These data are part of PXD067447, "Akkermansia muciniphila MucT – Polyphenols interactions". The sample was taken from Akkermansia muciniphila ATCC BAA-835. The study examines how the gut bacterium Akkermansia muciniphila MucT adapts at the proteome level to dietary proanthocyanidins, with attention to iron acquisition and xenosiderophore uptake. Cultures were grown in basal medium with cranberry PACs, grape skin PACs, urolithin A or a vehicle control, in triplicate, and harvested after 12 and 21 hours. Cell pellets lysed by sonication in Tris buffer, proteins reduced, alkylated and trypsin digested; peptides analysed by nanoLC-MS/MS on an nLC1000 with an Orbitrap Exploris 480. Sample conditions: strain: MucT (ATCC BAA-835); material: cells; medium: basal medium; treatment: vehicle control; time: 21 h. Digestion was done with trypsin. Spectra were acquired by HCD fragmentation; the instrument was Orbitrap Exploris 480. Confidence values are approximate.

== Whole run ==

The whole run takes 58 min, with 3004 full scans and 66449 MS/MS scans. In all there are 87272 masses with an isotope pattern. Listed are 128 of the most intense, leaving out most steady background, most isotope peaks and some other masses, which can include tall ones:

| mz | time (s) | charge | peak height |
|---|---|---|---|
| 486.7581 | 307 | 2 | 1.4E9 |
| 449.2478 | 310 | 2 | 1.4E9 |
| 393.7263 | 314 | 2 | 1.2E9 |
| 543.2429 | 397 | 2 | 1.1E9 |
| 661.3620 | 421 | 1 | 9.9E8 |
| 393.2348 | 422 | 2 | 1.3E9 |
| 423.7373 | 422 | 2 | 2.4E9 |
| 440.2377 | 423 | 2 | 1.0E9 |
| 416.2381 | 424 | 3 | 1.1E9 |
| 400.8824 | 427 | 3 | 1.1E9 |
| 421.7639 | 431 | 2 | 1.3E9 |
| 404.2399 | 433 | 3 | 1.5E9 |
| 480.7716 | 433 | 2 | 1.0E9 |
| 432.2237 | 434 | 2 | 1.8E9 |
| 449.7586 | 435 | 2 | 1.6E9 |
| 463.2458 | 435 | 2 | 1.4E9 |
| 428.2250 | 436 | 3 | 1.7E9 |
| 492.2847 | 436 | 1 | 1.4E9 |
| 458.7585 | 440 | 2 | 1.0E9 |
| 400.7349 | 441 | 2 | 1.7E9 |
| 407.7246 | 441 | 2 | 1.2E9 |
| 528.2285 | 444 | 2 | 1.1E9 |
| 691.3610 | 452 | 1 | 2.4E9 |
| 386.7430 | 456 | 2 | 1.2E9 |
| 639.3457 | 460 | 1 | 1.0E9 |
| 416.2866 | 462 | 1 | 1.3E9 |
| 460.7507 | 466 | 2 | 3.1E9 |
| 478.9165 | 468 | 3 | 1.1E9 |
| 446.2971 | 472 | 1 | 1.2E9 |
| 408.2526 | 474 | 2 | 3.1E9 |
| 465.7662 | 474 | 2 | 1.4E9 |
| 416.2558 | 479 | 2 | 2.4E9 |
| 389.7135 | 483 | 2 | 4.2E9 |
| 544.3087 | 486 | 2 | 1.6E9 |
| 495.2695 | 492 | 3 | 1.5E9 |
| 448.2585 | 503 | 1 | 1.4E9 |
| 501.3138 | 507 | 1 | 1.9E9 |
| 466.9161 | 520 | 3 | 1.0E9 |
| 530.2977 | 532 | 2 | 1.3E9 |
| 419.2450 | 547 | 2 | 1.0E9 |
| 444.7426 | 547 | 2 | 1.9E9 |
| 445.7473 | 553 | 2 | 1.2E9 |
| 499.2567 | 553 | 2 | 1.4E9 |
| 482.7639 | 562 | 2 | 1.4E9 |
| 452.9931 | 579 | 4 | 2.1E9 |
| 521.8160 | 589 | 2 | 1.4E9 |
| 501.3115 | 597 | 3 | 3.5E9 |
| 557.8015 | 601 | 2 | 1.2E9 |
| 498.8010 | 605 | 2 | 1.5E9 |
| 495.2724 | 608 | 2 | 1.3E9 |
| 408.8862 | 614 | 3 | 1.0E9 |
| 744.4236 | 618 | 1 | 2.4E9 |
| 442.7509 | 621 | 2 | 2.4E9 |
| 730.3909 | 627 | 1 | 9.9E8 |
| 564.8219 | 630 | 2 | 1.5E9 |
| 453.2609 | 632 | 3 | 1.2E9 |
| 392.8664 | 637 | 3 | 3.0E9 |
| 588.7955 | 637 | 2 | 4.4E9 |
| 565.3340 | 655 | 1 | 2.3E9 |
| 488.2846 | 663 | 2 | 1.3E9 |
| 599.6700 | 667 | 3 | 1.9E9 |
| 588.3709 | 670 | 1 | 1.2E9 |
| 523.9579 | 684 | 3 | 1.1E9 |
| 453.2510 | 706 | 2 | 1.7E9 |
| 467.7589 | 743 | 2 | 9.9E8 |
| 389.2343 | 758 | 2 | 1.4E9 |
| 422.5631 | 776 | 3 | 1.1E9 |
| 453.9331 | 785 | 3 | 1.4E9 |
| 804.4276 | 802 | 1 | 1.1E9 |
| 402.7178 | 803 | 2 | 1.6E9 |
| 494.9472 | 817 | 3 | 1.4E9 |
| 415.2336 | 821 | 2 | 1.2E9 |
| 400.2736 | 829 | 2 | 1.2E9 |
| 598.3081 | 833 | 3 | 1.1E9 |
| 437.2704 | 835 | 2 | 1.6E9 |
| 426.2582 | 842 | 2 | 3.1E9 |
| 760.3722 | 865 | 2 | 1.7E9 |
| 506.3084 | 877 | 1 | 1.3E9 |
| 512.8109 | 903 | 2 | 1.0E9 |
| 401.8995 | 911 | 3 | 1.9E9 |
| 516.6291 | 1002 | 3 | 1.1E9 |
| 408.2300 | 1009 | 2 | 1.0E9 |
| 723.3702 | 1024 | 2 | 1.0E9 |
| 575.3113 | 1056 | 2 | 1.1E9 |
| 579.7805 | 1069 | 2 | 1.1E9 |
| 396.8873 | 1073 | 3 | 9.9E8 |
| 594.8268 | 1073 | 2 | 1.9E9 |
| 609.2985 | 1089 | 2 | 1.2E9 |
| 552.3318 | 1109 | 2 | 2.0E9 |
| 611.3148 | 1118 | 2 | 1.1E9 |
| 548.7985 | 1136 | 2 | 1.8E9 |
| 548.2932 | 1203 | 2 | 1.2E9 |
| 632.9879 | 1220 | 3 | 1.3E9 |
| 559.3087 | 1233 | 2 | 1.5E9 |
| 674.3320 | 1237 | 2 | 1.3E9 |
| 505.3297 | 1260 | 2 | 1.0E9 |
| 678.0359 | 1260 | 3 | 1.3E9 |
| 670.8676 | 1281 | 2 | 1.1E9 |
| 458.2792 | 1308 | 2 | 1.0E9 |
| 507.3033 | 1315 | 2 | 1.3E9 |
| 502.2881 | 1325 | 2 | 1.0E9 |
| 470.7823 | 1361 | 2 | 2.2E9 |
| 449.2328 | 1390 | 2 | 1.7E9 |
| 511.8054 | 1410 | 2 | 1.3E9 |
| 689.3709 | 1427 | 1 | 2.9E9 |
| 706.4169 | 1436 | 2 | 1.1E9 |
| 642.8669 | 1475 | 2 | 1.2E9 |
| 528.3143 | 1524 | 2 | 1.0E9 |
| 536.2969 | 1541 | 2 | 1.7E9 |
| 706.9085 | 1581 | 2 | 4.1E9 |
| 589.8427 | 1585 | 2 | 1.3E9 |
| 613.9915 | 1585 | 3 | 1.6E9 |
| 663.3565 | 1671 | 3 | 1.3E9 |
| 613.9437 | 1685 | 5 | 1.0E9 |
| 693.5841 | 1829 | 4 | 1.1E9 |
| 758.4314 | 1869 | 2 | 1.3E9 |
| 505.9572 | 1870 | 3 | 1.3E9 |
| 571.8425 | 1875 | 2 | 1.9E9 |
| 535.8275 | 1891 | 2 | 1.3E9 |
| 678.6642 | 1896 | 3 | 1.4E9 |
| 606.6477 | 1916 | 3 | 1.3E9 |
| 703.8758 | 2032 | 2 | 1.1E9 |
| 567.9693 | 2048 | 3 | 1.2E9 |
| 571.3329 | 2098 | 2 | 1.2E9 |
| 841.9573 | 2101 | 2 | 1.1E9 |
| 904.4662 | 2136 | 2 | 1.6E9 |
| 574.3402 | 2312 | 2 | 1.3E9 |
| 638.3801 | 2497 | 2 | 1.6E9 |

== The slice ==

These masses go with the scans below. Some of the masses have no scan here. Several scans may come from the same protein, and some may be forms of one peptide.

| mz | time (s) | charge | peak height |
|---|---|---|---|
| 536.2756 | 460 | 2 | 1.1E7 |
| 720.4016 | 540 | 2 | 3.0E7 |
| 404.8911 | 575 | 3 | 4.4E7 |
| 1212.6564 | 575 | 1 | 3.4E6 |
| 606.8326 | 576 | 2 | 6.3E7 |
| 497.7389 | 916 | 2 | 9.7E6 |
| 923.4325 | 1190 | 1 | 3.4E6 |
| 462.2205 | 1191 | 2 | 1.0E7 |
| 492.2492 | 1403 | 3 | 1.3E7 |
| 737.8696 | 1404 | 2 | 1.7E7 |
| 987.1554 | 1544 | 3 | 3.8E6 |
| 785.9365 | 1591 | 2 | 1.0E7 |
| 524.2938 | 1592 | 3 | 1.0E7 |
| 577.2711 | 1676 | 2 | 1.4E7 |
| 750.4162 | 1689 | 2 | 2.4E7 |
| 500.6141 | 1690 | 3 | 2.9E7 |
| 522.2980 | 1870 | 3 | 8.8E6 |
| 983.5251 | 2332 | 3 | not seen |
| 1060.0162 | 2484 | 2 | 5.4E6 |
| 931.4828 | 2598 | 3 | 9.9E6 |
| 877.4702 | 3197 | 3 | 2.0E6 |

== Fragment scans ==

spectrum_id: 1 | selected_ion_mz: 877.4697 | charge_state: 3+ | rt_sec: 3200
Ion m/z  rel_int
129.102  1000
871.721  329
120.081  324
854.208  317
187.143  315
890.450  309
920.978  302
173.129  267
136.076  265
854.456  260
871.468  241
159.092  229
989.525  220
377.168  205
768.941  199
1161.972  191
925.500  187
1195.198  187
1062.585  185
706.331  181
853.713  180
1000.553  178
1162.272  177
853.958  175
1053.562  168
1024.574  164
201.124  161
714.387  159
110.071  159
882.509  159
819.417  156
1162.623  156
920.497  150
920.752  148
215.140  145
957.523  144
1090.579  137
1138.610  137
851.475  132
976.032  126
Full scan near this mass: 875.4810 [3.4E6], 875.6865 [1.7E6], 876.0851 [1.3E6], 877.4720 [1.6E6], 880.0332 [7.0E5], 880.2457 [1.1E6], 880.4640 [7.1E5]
Annotation: -
Possible sequences: unassigned

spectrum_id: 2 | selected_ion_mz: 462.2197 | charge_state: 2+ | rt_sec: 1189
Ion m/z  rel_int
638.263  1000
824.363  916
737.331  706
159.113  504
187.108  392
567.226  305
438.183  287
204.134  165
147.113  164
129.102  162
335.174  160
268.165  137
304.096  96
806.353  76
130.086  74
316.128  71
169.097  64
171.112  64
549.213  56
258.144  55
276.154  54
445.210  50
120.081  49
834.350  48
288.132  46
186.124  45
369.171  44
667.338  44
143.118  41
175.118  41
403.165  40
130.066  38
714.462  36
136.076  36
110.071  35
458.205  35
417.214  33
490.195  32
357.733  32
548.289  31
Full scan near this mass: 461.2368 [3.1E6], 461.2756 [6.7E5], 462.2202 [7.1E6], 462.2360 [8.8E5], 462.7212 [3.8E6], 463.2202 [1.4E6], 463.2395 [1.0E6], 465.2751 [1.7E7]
Annotation:
- y1, 147.11
- y2, 204.13
- y3, 335.17
- y4, 438.18
- y5, 567.23
- y6, 638.26
- y7, 737.33
- y7(2+), 369.17
- y8, 824.36
- b2, 187.11
- y1-18, 129.10
- y1-17, 130.09
- y2-18, 186.12
- y5-18, 549.21
- y8-18, 806.35
- b2-18, 169.10
- b3-18, 268.17
- a2, 159.11
- int VA-28, 143.12
- int VA, 171.11
- int SVA, 258.14
- int AEC, 304.10
- int VAEC, 403.17
Possible sequences:
* VSVAECMGK (99%)
Source protein: Peptidase M22 glycoprotease (Amuc_1571, B2ULK5)

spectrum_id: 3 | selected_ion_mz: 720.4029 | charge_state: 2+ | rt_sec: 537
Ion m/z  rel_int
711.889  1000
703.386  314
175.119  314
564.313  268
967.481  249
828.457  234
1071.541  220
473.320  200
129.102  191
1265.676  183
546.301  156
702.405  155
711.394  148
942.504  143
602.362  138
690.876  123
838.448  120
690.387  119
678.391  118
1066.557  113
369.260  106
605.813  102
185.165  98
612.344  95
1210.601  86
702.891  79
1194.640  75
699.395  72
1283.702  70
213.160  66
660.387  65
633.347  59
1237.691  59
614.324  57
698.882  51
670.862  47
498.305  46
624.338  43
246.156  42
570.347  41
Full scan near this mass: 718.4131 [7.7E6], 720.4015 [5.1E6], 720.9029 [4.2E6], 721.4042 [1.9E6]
Annotation:
- y1, 175.12
- y2, 246.16
- y4, 473.32
- y5, 602.36
- y7, 828.46
- y8, 942.50
- y9, 1071.54
- y10(2+), 614.32
- y11(2+), 670.86
- b2, 213.16
- b3, 369.26
- b4, 498.31
- b5, 612.34
- b7, 838.45
- b8, 967.48
- b9, 1066.56
- b10, 1194.64
- b11, 1265.68
- b11(2+), 633.35
- y10-17, 1210.60
- y10-17(2+), 605.81
- b11-18(2+), 624.34
- a2, 185.17
- a11, 1237.69
- parent-18(2+), 711.39
- parent-17(2+), 711.89
Possible sequences:
* VIRENPEEVKAR (99%)
Source protein: Serine--tRNA ligase (serS, B2UPP6)

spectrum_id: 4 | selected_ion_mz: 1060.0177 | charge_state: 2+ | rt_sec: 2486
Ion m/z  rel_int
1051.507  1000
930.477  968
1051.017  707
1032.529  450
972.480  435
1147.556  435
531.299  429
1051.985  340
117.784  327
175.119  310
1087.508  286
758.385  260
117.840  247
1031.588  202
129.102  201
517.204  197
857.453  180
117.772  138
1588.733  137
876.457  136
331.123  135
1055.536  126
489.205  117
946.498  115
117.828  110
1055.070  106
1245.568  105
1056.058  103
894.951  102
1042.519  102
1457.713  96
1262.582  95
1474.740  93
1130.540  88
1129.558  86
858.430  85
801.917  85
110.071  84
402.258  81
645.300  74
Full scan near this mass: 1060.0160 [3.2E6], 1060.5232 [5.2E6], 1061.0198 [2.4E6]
Annotation:
- y1, 175.12
- y3, 402.26
- y4, 531.30
- y9, 1032.53
- y10, 1147.56
- y11, 1262.58
- y13, 1474.74
- y14(2+), 801.92
- y15(2+), 894.95
- y16(2+), 930.48
- b4, 331.12
- b5, 517.20
- b6, 645.30
- b7, 758.39
- b8, 857.45
- b9, 972.48
- b10, 1087.51
- b15, 1588.73
- y13-17, 1457.71
- parent-18(2+), 1051.02
- parent-17(2+), 1051.51
Possible sequences:
* SGDAWKLVDDVLACDEARR (99%)
Source protein: Serine--tRNA ligase (serS, B2UPP6)

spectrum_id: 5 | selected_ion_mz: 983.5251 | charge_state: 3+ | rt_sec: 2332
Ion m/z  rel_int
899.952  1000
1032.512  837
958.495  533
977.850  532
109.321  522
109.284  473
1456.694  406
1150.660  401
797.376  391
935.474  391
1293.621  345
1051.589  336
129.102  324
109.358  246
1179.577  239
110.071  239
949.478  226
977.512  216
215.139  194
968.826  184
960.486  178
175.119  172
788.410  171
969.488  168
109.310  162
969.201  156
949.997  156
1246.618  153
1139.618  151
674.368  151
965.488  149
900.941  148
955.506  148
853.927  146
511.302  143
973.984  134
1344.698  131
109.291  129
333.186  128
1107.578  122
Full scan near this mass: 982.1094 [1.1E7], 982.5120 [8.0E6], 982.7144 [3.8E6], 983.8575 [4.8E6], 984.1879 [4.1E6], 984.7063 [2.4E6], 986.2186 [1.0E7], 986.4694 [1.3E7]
Annotation:
- y1, 175.12
- y10, 1051.59
- y11, 1150.66
- b16(2+), 899.95
- b17(2+), 949.48
- b21(2+), 1139.62
- parent-18(3+), 977.51
- parent-17(3+), 977.85
Possible sequences:
* RGGWTWGRLENGVLTDVPAVLPAEQAR (60%)
Source protein: Peptidase M22 glycoprotease (Amuc_1571, B2ULK5), if the peptide is right
Another precursor seems to contribute: FILHYNFPPFSVGDTGR [z=2] - y3 333.19, b4 511.30, b5 674.37, b6 788.41, b7 935.47, y10 1032.51, y11 1179.58, y12 1293.62, y13 1456.69

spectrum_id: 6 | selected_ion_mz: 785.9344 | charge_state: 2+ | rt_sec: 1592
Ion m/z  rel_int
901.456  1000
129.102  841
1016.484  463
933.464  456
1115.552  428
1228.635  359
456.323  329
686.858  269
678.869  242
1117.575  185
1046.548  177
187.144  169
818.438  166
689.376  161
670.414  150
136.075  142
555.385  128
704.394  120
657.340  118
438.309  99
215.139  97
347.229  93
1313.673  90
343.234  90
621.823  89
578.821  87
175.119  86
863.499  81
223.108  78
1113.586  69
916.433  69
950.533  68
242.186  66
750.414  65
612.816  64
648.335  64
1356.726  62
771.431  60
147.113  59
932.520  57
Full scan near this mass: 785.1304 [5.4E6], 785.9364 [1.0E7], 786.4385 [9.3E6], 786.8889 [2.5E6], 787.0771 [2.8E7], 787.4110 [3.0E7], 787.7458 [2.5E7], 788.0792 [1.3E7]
Annotation:
- y1, 175.12
- y5, 689.38
- y7, 901.46
- y8, 1016.48
- y9, 1115.55
- y10, 1228.64
- y11, 1356.73
- y11(2+), 678.87
- b2, 215.14
- b3, 343.23
- b4, 456.32
- b5, 555.39
- b6, 670.41
- b4-18, 438.31
- a2, 187.14
- int LK, 242.19
Possible sequences:
* TLKLVDPDC[+71.0371]QLVR (70%)
Source protein: ATP-dependent 6-phosphofructokinase (pfkA, B2UL30), if the peptide is right

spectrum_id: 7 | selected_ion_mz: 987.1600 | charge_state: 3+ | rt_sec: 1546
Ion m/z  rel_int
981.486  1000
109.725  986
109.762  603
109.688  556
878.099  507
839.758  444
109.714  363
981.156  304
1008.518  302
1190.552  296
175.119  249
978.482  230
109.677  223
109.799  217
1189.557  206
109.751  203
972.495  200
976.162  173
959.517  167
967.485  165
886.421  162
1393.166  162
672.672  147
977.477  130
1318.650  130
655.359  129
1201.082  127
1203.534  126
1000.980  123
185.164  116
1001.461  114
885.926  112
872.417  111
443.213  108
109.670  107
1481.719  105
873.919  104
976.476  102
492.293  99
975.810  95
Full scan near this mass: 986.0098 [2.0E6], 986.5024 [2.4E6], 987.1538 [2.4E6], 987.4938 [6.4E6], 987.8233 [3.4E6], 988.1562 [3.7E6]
Annotation:
- y1, 175.12
- y8, 959.52
- y11, 1318.65
- y17(2+), 1008.52
- y23(3+), 878.10
- b4, 443.21
- b6, 655.36
- b16(2+), 885.93
- b18(2+), 1000.98
- b25(2+), 1393.17
- y21-17(2+), 1201.08
- a2, 185.16
- parent-18(3+), 981.16
- parent-17(3+), 981.49
- b16(2+) isotope, 886.42
Possible sequences:
* LVDDVLACDEARRNAETEKQALQSER (90%)
Source protein: Serine--tRNA ligase (serS, B2UPP6)

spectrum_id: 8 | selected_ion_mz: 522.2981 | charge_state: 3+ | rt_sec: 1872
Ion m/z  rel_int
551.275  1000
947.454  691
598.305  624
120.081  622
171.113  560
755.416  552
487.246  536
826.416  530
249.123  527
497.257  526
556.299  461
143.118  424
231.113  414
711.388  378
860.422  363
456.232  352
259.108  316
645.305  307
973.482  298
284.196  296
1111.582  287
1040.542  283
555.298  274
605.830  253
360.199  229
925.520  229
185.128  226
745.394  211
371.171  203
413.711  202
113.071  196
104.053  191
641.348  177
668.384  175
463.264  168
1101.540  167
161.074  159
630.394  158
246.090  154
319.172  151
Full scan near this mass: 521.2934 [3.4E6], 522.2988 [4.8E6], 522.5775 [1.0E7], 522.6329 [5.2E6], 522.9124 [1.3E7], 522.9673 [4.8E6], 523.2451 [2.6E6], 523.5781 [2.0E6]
Annotation:
- y3, 319.17
- y4, 456.23
- y5, 555.30
- y6, 668.38
- y7, 755.42
- y9, 925.52
- y9(2+), 463.26
- y10, 1040.54
- y11, 1111.58
- y11(2+), 556.30
- y12(2+), 605.83
- y13(2+), 641.35
- b2, 171.11
- b3, 284.20
- a2, 143.12
Possible sequences:
* VALAVADGLSLVHGSR (99%)
Source protein: Peptidase M22 glycoprotease (Amuc_1571, B2ULK5)
Another precursor seems to contribute: EFGMGAFDLTHQGR [z=3] - y3 360.20, y4 497.26, y5 598.31, y6 711.39, y7 826.42, y8 973.48, y10 1101.54

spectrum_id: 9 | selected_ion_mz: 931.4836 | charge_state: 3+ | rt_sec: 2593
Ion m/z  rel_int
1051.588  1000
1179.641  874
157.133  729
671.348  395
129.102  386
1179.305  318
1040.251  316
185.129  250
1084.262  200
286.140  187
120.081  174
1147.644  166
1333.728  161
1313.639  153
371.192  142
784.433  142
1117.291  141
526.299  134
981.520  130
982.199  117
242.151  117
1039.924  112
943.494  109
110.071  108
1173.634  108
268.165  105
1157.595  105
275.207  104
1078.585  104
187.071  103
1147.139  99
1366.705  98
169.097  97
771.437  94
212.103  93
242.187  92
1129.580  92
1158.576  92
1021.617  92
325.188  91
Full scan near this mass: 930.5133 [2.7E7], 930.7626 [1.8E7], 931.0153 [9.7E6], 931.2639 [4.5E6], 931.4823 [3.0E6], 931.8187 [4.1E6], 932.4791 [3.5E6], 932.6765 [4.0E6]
Annotation:
- y6, 671.35
- y7, 784.43
- y10, 1051.59
- y10(2+), 526.30
- b12, 1313.64
- int VPA, 268.17
Possible sequences:
* GGWTWGRLENGVLTDVPAVLPAEQAR (60%)
Source protein: Peptidase M22 glycoprotease (Amuc_1571, B2ULK5), if the peptide is right

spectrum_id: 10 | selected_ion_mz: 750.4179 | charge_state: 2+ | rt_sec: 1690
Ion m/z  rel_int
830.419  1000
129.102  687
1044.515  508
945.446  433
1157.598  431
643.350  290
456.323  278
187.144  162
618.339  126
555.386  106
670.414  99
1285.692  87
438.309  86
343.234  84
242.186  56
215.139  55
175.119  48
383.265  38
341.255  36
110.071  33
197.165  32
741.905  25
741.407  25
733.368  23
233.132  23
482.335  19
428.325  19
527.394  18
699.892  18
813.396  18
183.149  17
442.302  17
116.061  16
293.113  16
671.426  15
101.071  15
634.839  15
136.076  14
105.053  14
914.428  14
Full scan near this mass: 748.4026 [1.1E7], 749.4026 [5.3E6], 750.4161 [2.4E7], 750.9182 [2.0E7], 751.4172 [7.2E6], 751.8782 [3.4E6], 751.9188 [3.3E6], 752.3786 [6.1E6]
Annotation:
- y1, 175.12
- y5, 618.34
- y6, 733.37
- y7, 830.42
- y8, 945.45
- y9, 1044.52
- y10, 1157.60
- y11, 1285.69
- y11(2+), 643.35
- y12(2+), 699.89
- b2, 215.14
- b3, 343.23
- b4, 456.32
- b5, 555.39
- b6, 670.41
- y7-17, 813.40
- y11-17(2+), 634.84
- b4-18, 438.31
- a2, 187.14
- a4, 428.33
- a5, 527.39
- parent-18(2+), 741.41
- parent-17(2+), 741.91
- int LK, 242.19
- int KLV, 341.26
- imm(Q), 101.07
Possible sequences:
* TLKLVDPDCQLVR (99%)
Source protein: ATP-dependent 6-phosphofructokinase (pfkA, B2UL30)

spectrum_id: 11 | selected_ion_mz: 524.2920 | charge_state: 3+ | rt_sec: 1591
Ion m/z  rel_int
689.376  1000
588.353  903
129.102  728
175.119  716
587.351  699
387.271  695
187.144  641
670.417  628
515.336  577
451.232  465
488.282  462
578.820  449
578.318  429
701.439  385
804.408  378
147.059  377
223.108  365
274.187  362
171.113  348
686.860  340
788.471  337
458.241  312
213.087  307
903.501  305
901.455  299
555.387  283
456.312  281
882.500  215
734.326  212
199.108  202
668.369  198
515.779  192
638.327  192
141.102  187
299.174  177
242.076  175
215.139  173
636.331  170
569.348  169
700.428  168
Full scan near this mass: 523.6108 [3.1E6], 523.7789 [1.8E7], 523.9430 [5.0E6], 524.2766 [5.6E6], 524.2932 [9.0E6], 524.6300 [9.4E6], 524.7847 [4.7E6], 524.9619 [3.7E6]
Against scan 10, the neutral mass is about 71.03 Da heavier. Recurring here: scan 10's b2, b5, b6 and y1. Moved by the same mass: scan 10's y5 to 689.38, y6 to 804.41, y7 to 901.46.
Annotation:
- y1, 175.12
- y2, 274.19
- y3, 387.27
- y5, 689.38
- y6, 804.41
- y7, 901.46
- y7(2+), 451.23
- b2, 215.14
- b5, 555.39
- b6, 670.42
- b8, 882.50
- a2, 187.14
- int DP, 213.09
Possible sequences:
* TLKLVDPDC[+71.0371]QLVR (75%)
Source protein: ATP-dependent 6-phosphofructokinase (pfkA, B2UL30), if the peptide is right

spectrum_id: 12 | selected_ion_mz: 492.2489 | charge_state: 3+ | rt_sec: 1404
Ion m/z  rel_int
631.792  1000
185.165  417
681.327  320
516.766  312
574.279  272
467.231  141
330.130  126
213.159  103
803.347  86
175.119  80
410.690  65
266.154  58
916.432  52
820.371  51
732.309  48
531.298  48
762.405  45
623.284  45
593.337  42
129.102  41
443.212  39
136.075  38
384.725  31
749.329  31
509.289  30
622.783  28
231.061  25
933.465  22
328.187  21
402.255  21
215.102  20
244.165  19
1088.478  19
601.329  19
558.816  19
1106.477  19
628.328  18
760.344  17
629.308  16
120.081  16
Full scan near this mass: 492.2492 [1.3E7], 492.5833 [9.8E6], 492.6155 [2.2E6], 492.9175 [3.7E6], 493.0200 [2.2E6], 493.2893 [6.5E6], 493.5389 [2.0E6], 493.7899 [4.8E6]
Compared with scan 4, the neutral mass is about 644.30 Da lighter. Recurring here: that scan's y1, y3 and y4. Moved by the same mass: that scan's b8 to 213.16 (b2 here), b9 to 328.19 (b3 here), b10 to 443.21 (b4 here).
Annotation:
- y1, 175.12
- y3, 402.26
- y4, 531.30
- y4(2+), 266.15
- y6, 749.33
- y7, 820.37
- y7(2+), 410.69
- y8(2+), 467.23
- y9(2+), 516.77
- y10(2+), 574.28
- y11(2+), 631.79
- y12(2+), 681.33
- b2, 213.16
- b3, 328.19
- b4, 443.21
- y6-17, 732.31
- y7-17, 803.35
- y8-17, 916.43
- y11-18(2+), 622.78
- y11-17(2+), 623.28
- a2, 185.17
- int VD, 215.10
- int DD, 231.06
- int VDD, 330.13
Possible sequences:
* LVDDVLACDEARR (99%)
Source protein: Serine--tRNA ligase (serS, B2UPP6)

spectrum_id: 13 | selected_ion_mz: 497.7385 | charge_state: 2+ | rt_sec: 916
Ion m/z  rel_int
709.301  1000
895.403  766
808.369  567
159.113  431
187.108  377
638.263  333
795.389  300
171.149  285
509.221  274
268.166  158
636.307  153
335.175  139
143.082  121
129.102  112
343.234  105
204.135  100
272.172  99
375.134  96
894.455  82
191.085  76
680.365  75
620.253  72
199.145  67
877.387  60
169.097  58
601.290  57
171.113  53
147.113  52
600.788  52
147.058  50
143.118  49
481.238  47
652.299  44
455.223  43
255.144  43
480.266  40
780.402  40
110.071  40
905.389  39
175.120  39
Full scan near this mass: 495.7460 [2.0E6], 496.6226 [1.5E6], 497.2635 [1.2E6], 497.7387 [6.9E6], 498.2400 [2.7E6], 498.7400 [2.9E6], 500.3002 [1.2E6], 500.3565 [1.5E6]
Against scan 2, this peptide measures about 71.04 Da heavier. Shared peaks include that scan's b2, y1, y2 and y3. Moved by the same mass: that scan's y4 to 509.22, y5 to 638.26, y6 to 709.30, y7 to 808.37, y8 to 895.40.
Annotation:
- y1, 147.11
- y2, 204.14
- y3, 335.18
- y4, 509.22
- y5, 638.26
- y6, 709.30
- y7, 808.37
- y8, 895.40
- b2, 187.11
- y1-18, 129.10
- y5-18, 620.25
- y8-18, 877.39
- b2-18, 169.10
- b3-18, 268.17
- a2, 159.11
- int VA-28, 143.12
- int VA, 171.11
- int AEC[+71.0371], 375.13
Possible sequences:
* VSVAEC[+71.0371]MGK (90%)
Source protein: Peptidase M22 glycoprotease (Amuc_1571, B2ULK5)

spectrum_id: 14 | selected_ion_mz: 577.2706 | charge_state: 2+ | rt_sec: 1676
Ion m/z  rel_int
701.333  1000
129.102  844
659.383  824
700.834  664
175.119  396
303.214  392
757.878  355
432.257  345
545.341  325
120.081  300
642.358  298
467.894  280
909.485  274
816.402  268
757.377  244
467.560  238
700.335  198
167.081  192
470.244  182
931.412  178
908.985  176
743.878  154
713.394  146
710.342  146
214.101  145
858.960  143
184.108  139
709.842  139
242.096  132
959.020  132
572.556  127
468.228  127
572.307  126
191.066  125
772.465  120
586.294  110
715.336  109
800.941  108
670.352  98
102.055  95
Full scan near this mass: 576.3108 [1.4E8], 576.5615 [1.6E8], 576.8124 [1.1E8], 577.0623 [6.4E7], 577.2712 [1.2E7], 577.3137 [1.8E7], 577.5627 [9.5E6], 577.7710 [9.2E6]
Annotation:
- y2, 191.07
- b7, 713.39
- b8, 816.40
- imm(F), 120.08
Possible sequences:
* TARDLGVCFGD (90%)
Source protein: ATP-dependent 6-phosphofructokinase (pfkA, B2UL30)
Another precursor seems to contribute: QMKVTDETVRNDLINLEKR [z=4] - y1 175.12, y2 303.21, y3 432.26, y4 545.34, y5 659.38, y6 772.47

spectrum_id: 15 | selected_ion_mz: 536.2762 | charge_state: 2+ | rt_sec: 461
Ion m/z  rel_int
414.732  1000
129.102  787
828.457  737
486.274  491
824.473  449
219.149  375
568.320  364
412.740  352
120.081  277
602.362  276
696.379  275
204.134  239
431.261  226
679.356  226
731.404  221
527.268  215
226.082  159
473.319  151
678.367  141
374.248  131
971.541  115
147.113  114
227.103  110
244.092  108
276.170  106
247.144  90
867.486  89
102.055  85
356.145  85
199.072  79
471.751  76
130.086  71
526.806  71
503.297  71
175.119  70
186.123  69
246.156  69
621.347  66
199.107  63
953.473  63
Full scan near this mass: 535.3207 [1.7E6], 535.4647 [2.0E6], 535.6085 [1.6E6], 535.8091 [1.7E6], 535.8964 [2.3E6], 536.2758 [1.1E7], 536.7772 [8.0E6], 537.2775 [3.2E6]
Relative to scan 3, this peptide measures about 368.25 Da lighter. Recurring here: that scan's y1, y2, y4, y5 and y7. Shifted by that mass: that scan's b5 to 244.09 (b2 here).
Annotation:
- y1, 175.12
- y2, 246.16
- y3, 374.25
- y4, 473.32
- y5, 602.36
- y6, 731.40
- y7, 828.46
- y7(2+), 414.73
- y8(2+), 471.75
- b2, 244.09
- b2-18, 226.08
- a1, 102.06
- parent-18(2+), 527.27
- int PEE, 356.15
Possible sequences:
* ENPEEVKAR (99%)
Source protein: Serine--tRNA ligase (serS, B2UPP6)
Another precursor seems to contribute: VFKQHGGIGK [z=2] - y1 147.11, y2 204.13, b2 247.14, y5 431.26, b4 503.30, y6 568.32, y7 696.38, y8 824.47, b8 867.49, y9 971.54

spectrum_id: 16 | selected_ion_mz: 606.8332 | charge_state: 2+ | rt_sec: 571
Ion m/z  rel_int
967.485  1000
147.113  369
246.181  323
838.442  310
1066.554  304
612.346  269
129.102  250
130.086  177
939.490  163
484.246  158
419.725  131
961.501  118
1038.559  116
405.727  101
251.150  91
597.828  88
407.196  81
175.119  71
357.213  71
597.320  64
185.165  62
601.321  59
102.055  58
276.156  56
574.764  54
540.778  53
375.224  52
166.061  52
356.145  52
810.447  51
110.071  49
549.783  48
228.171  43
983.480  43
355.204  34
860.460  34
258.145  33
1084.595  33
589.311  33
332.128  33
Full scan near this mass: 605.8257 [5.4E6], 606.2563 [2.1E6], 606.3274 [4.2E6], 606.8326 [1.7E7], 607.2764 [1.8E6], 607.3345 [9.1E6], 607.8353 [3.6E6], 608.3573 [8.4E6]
Against scan 3, the neutral mass is about 227.14 Da lighter. Recurring here: scan 3's b5, b7, b8 and b9. Moved by the same mass: scan 3's y4 to 246.18 (y2 here), y5 to 375.22 (y3 here), y7 to 601.32 (y5 here).
Annotation:
- y1, 147.11
- y2, 246.18
- y3, 375.22
- y5, 601.32
- b5, 612.35
- b6(2+), 355.20
- b7, 838.44
- b7(2+), 419.73
- b8, 967.49
- b8(2+), 484.25
- b9, 1066.55
- y1-18, 129.10
- y1-17, 130.09
- y2-18, 228.17
- y3-18, 357.21
- y8-17, 983.48
- a2, 185.17
- a7, 810.45
- a8, 939.49
- a9, 1038.56
- parent-18(2+), 597.83
- int PEE, 356.15
- imm(E), 102.06
Possible sequences:
* VIRENPEEVK (99%)
Source protein: Serine--tRNA ligase (serS, B2UPP6)

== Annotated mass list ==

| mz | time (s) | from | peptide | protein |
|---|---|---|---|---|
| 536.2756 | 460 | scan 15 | ENPEEVKAR | serS |
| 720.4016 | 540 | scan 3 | VIRENPEEVKAR | serS |
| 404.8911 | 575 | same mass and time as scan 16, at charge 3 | VIRENPEEVK | serS |
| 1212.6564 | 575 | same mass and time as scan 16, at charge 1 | VIRENPEEVK | serS |
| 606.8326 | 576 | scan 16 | VIRENPEEVK | serS |
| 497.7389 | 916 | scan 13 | VSVAEC[+71.0371]MGK | Peptidase M22 glycoprotease (B2ULK5) |
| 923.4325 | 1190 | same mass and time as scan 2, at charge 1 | VSVAECMGK | Peptidase M22 glycoprotease (B2ULK5) |
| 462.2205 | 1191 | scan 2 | VSVAECMGK | Peptidase M22 glycoprotease (B2ULK5) |
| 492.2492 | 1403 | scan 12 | LVDDVLACDEARR | serS |
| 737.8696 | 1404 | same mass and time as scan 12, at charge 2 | LVDDVLACDEARR | serS |
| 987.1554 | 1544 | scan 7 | LVDDVLACDEARRNAETEKQALQSER | serS |
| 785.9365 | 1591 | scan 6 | TLKLVDPDC[+71.0371]QLVR (uncertain) | pfkA, if the peptide is right |
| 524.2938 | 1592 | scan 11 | TLKLVDPDC[+71.0371]QLVR (uncertain) | pfkA, if the peptide is right |
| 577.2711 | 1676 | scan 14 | TARDLGVCFGD | pfkA |
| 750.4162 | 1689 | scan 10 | TLKLVDPDCQLVR | pfkA |
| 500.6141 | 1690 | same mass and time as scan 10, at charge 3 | TLKLVDPDCQLVR | pfkA |
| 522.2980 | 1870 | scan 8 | VALAVADGLSLVHGSR | Peptidase M22 glycoprotease (B2ULK5) |
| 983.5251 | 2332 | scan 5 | RGGWTWGRLENGVLTDVPAVLPAEQAR (uncertain) | Peptidase M22 glycoprotease (B2ULK5), if the peptide is right |
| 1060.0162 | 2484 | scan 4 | SGDAWKLVDDVLACDEARR | serS |
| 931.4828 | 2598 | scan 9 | GGWTWGRLENGVLTDVPAVLPAEQAR (uncertain) | Peptidase M22 glycoprotease (B2ULK5), if the peptide is right |
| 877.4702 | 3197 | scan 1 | no label | - |

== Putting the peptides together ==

- Scans 2, 8 and 13: 2 peptides of Peptidase M22 glycoprotease (Amuc_1571, B2ULK5). These scans cover residues 74-89 and 141-149 of its 222 residues. Scans 5 and 9 may belong here too.
- Scans 3, 4, 7, 12, 15 and 16: 6 peptides of Serine--tRNA ligase (serS, B2UPP6). These scans cover residues 6-17 and 22-53 of its 426 residues.
- Scans 10 and 14: 2 peptides of ATP-dependent 6-phosphofructokinase (pfkA, B2UL30). These scans cover residues 336-359 of its 359 residues. Scans 6 and 11 may belong here too.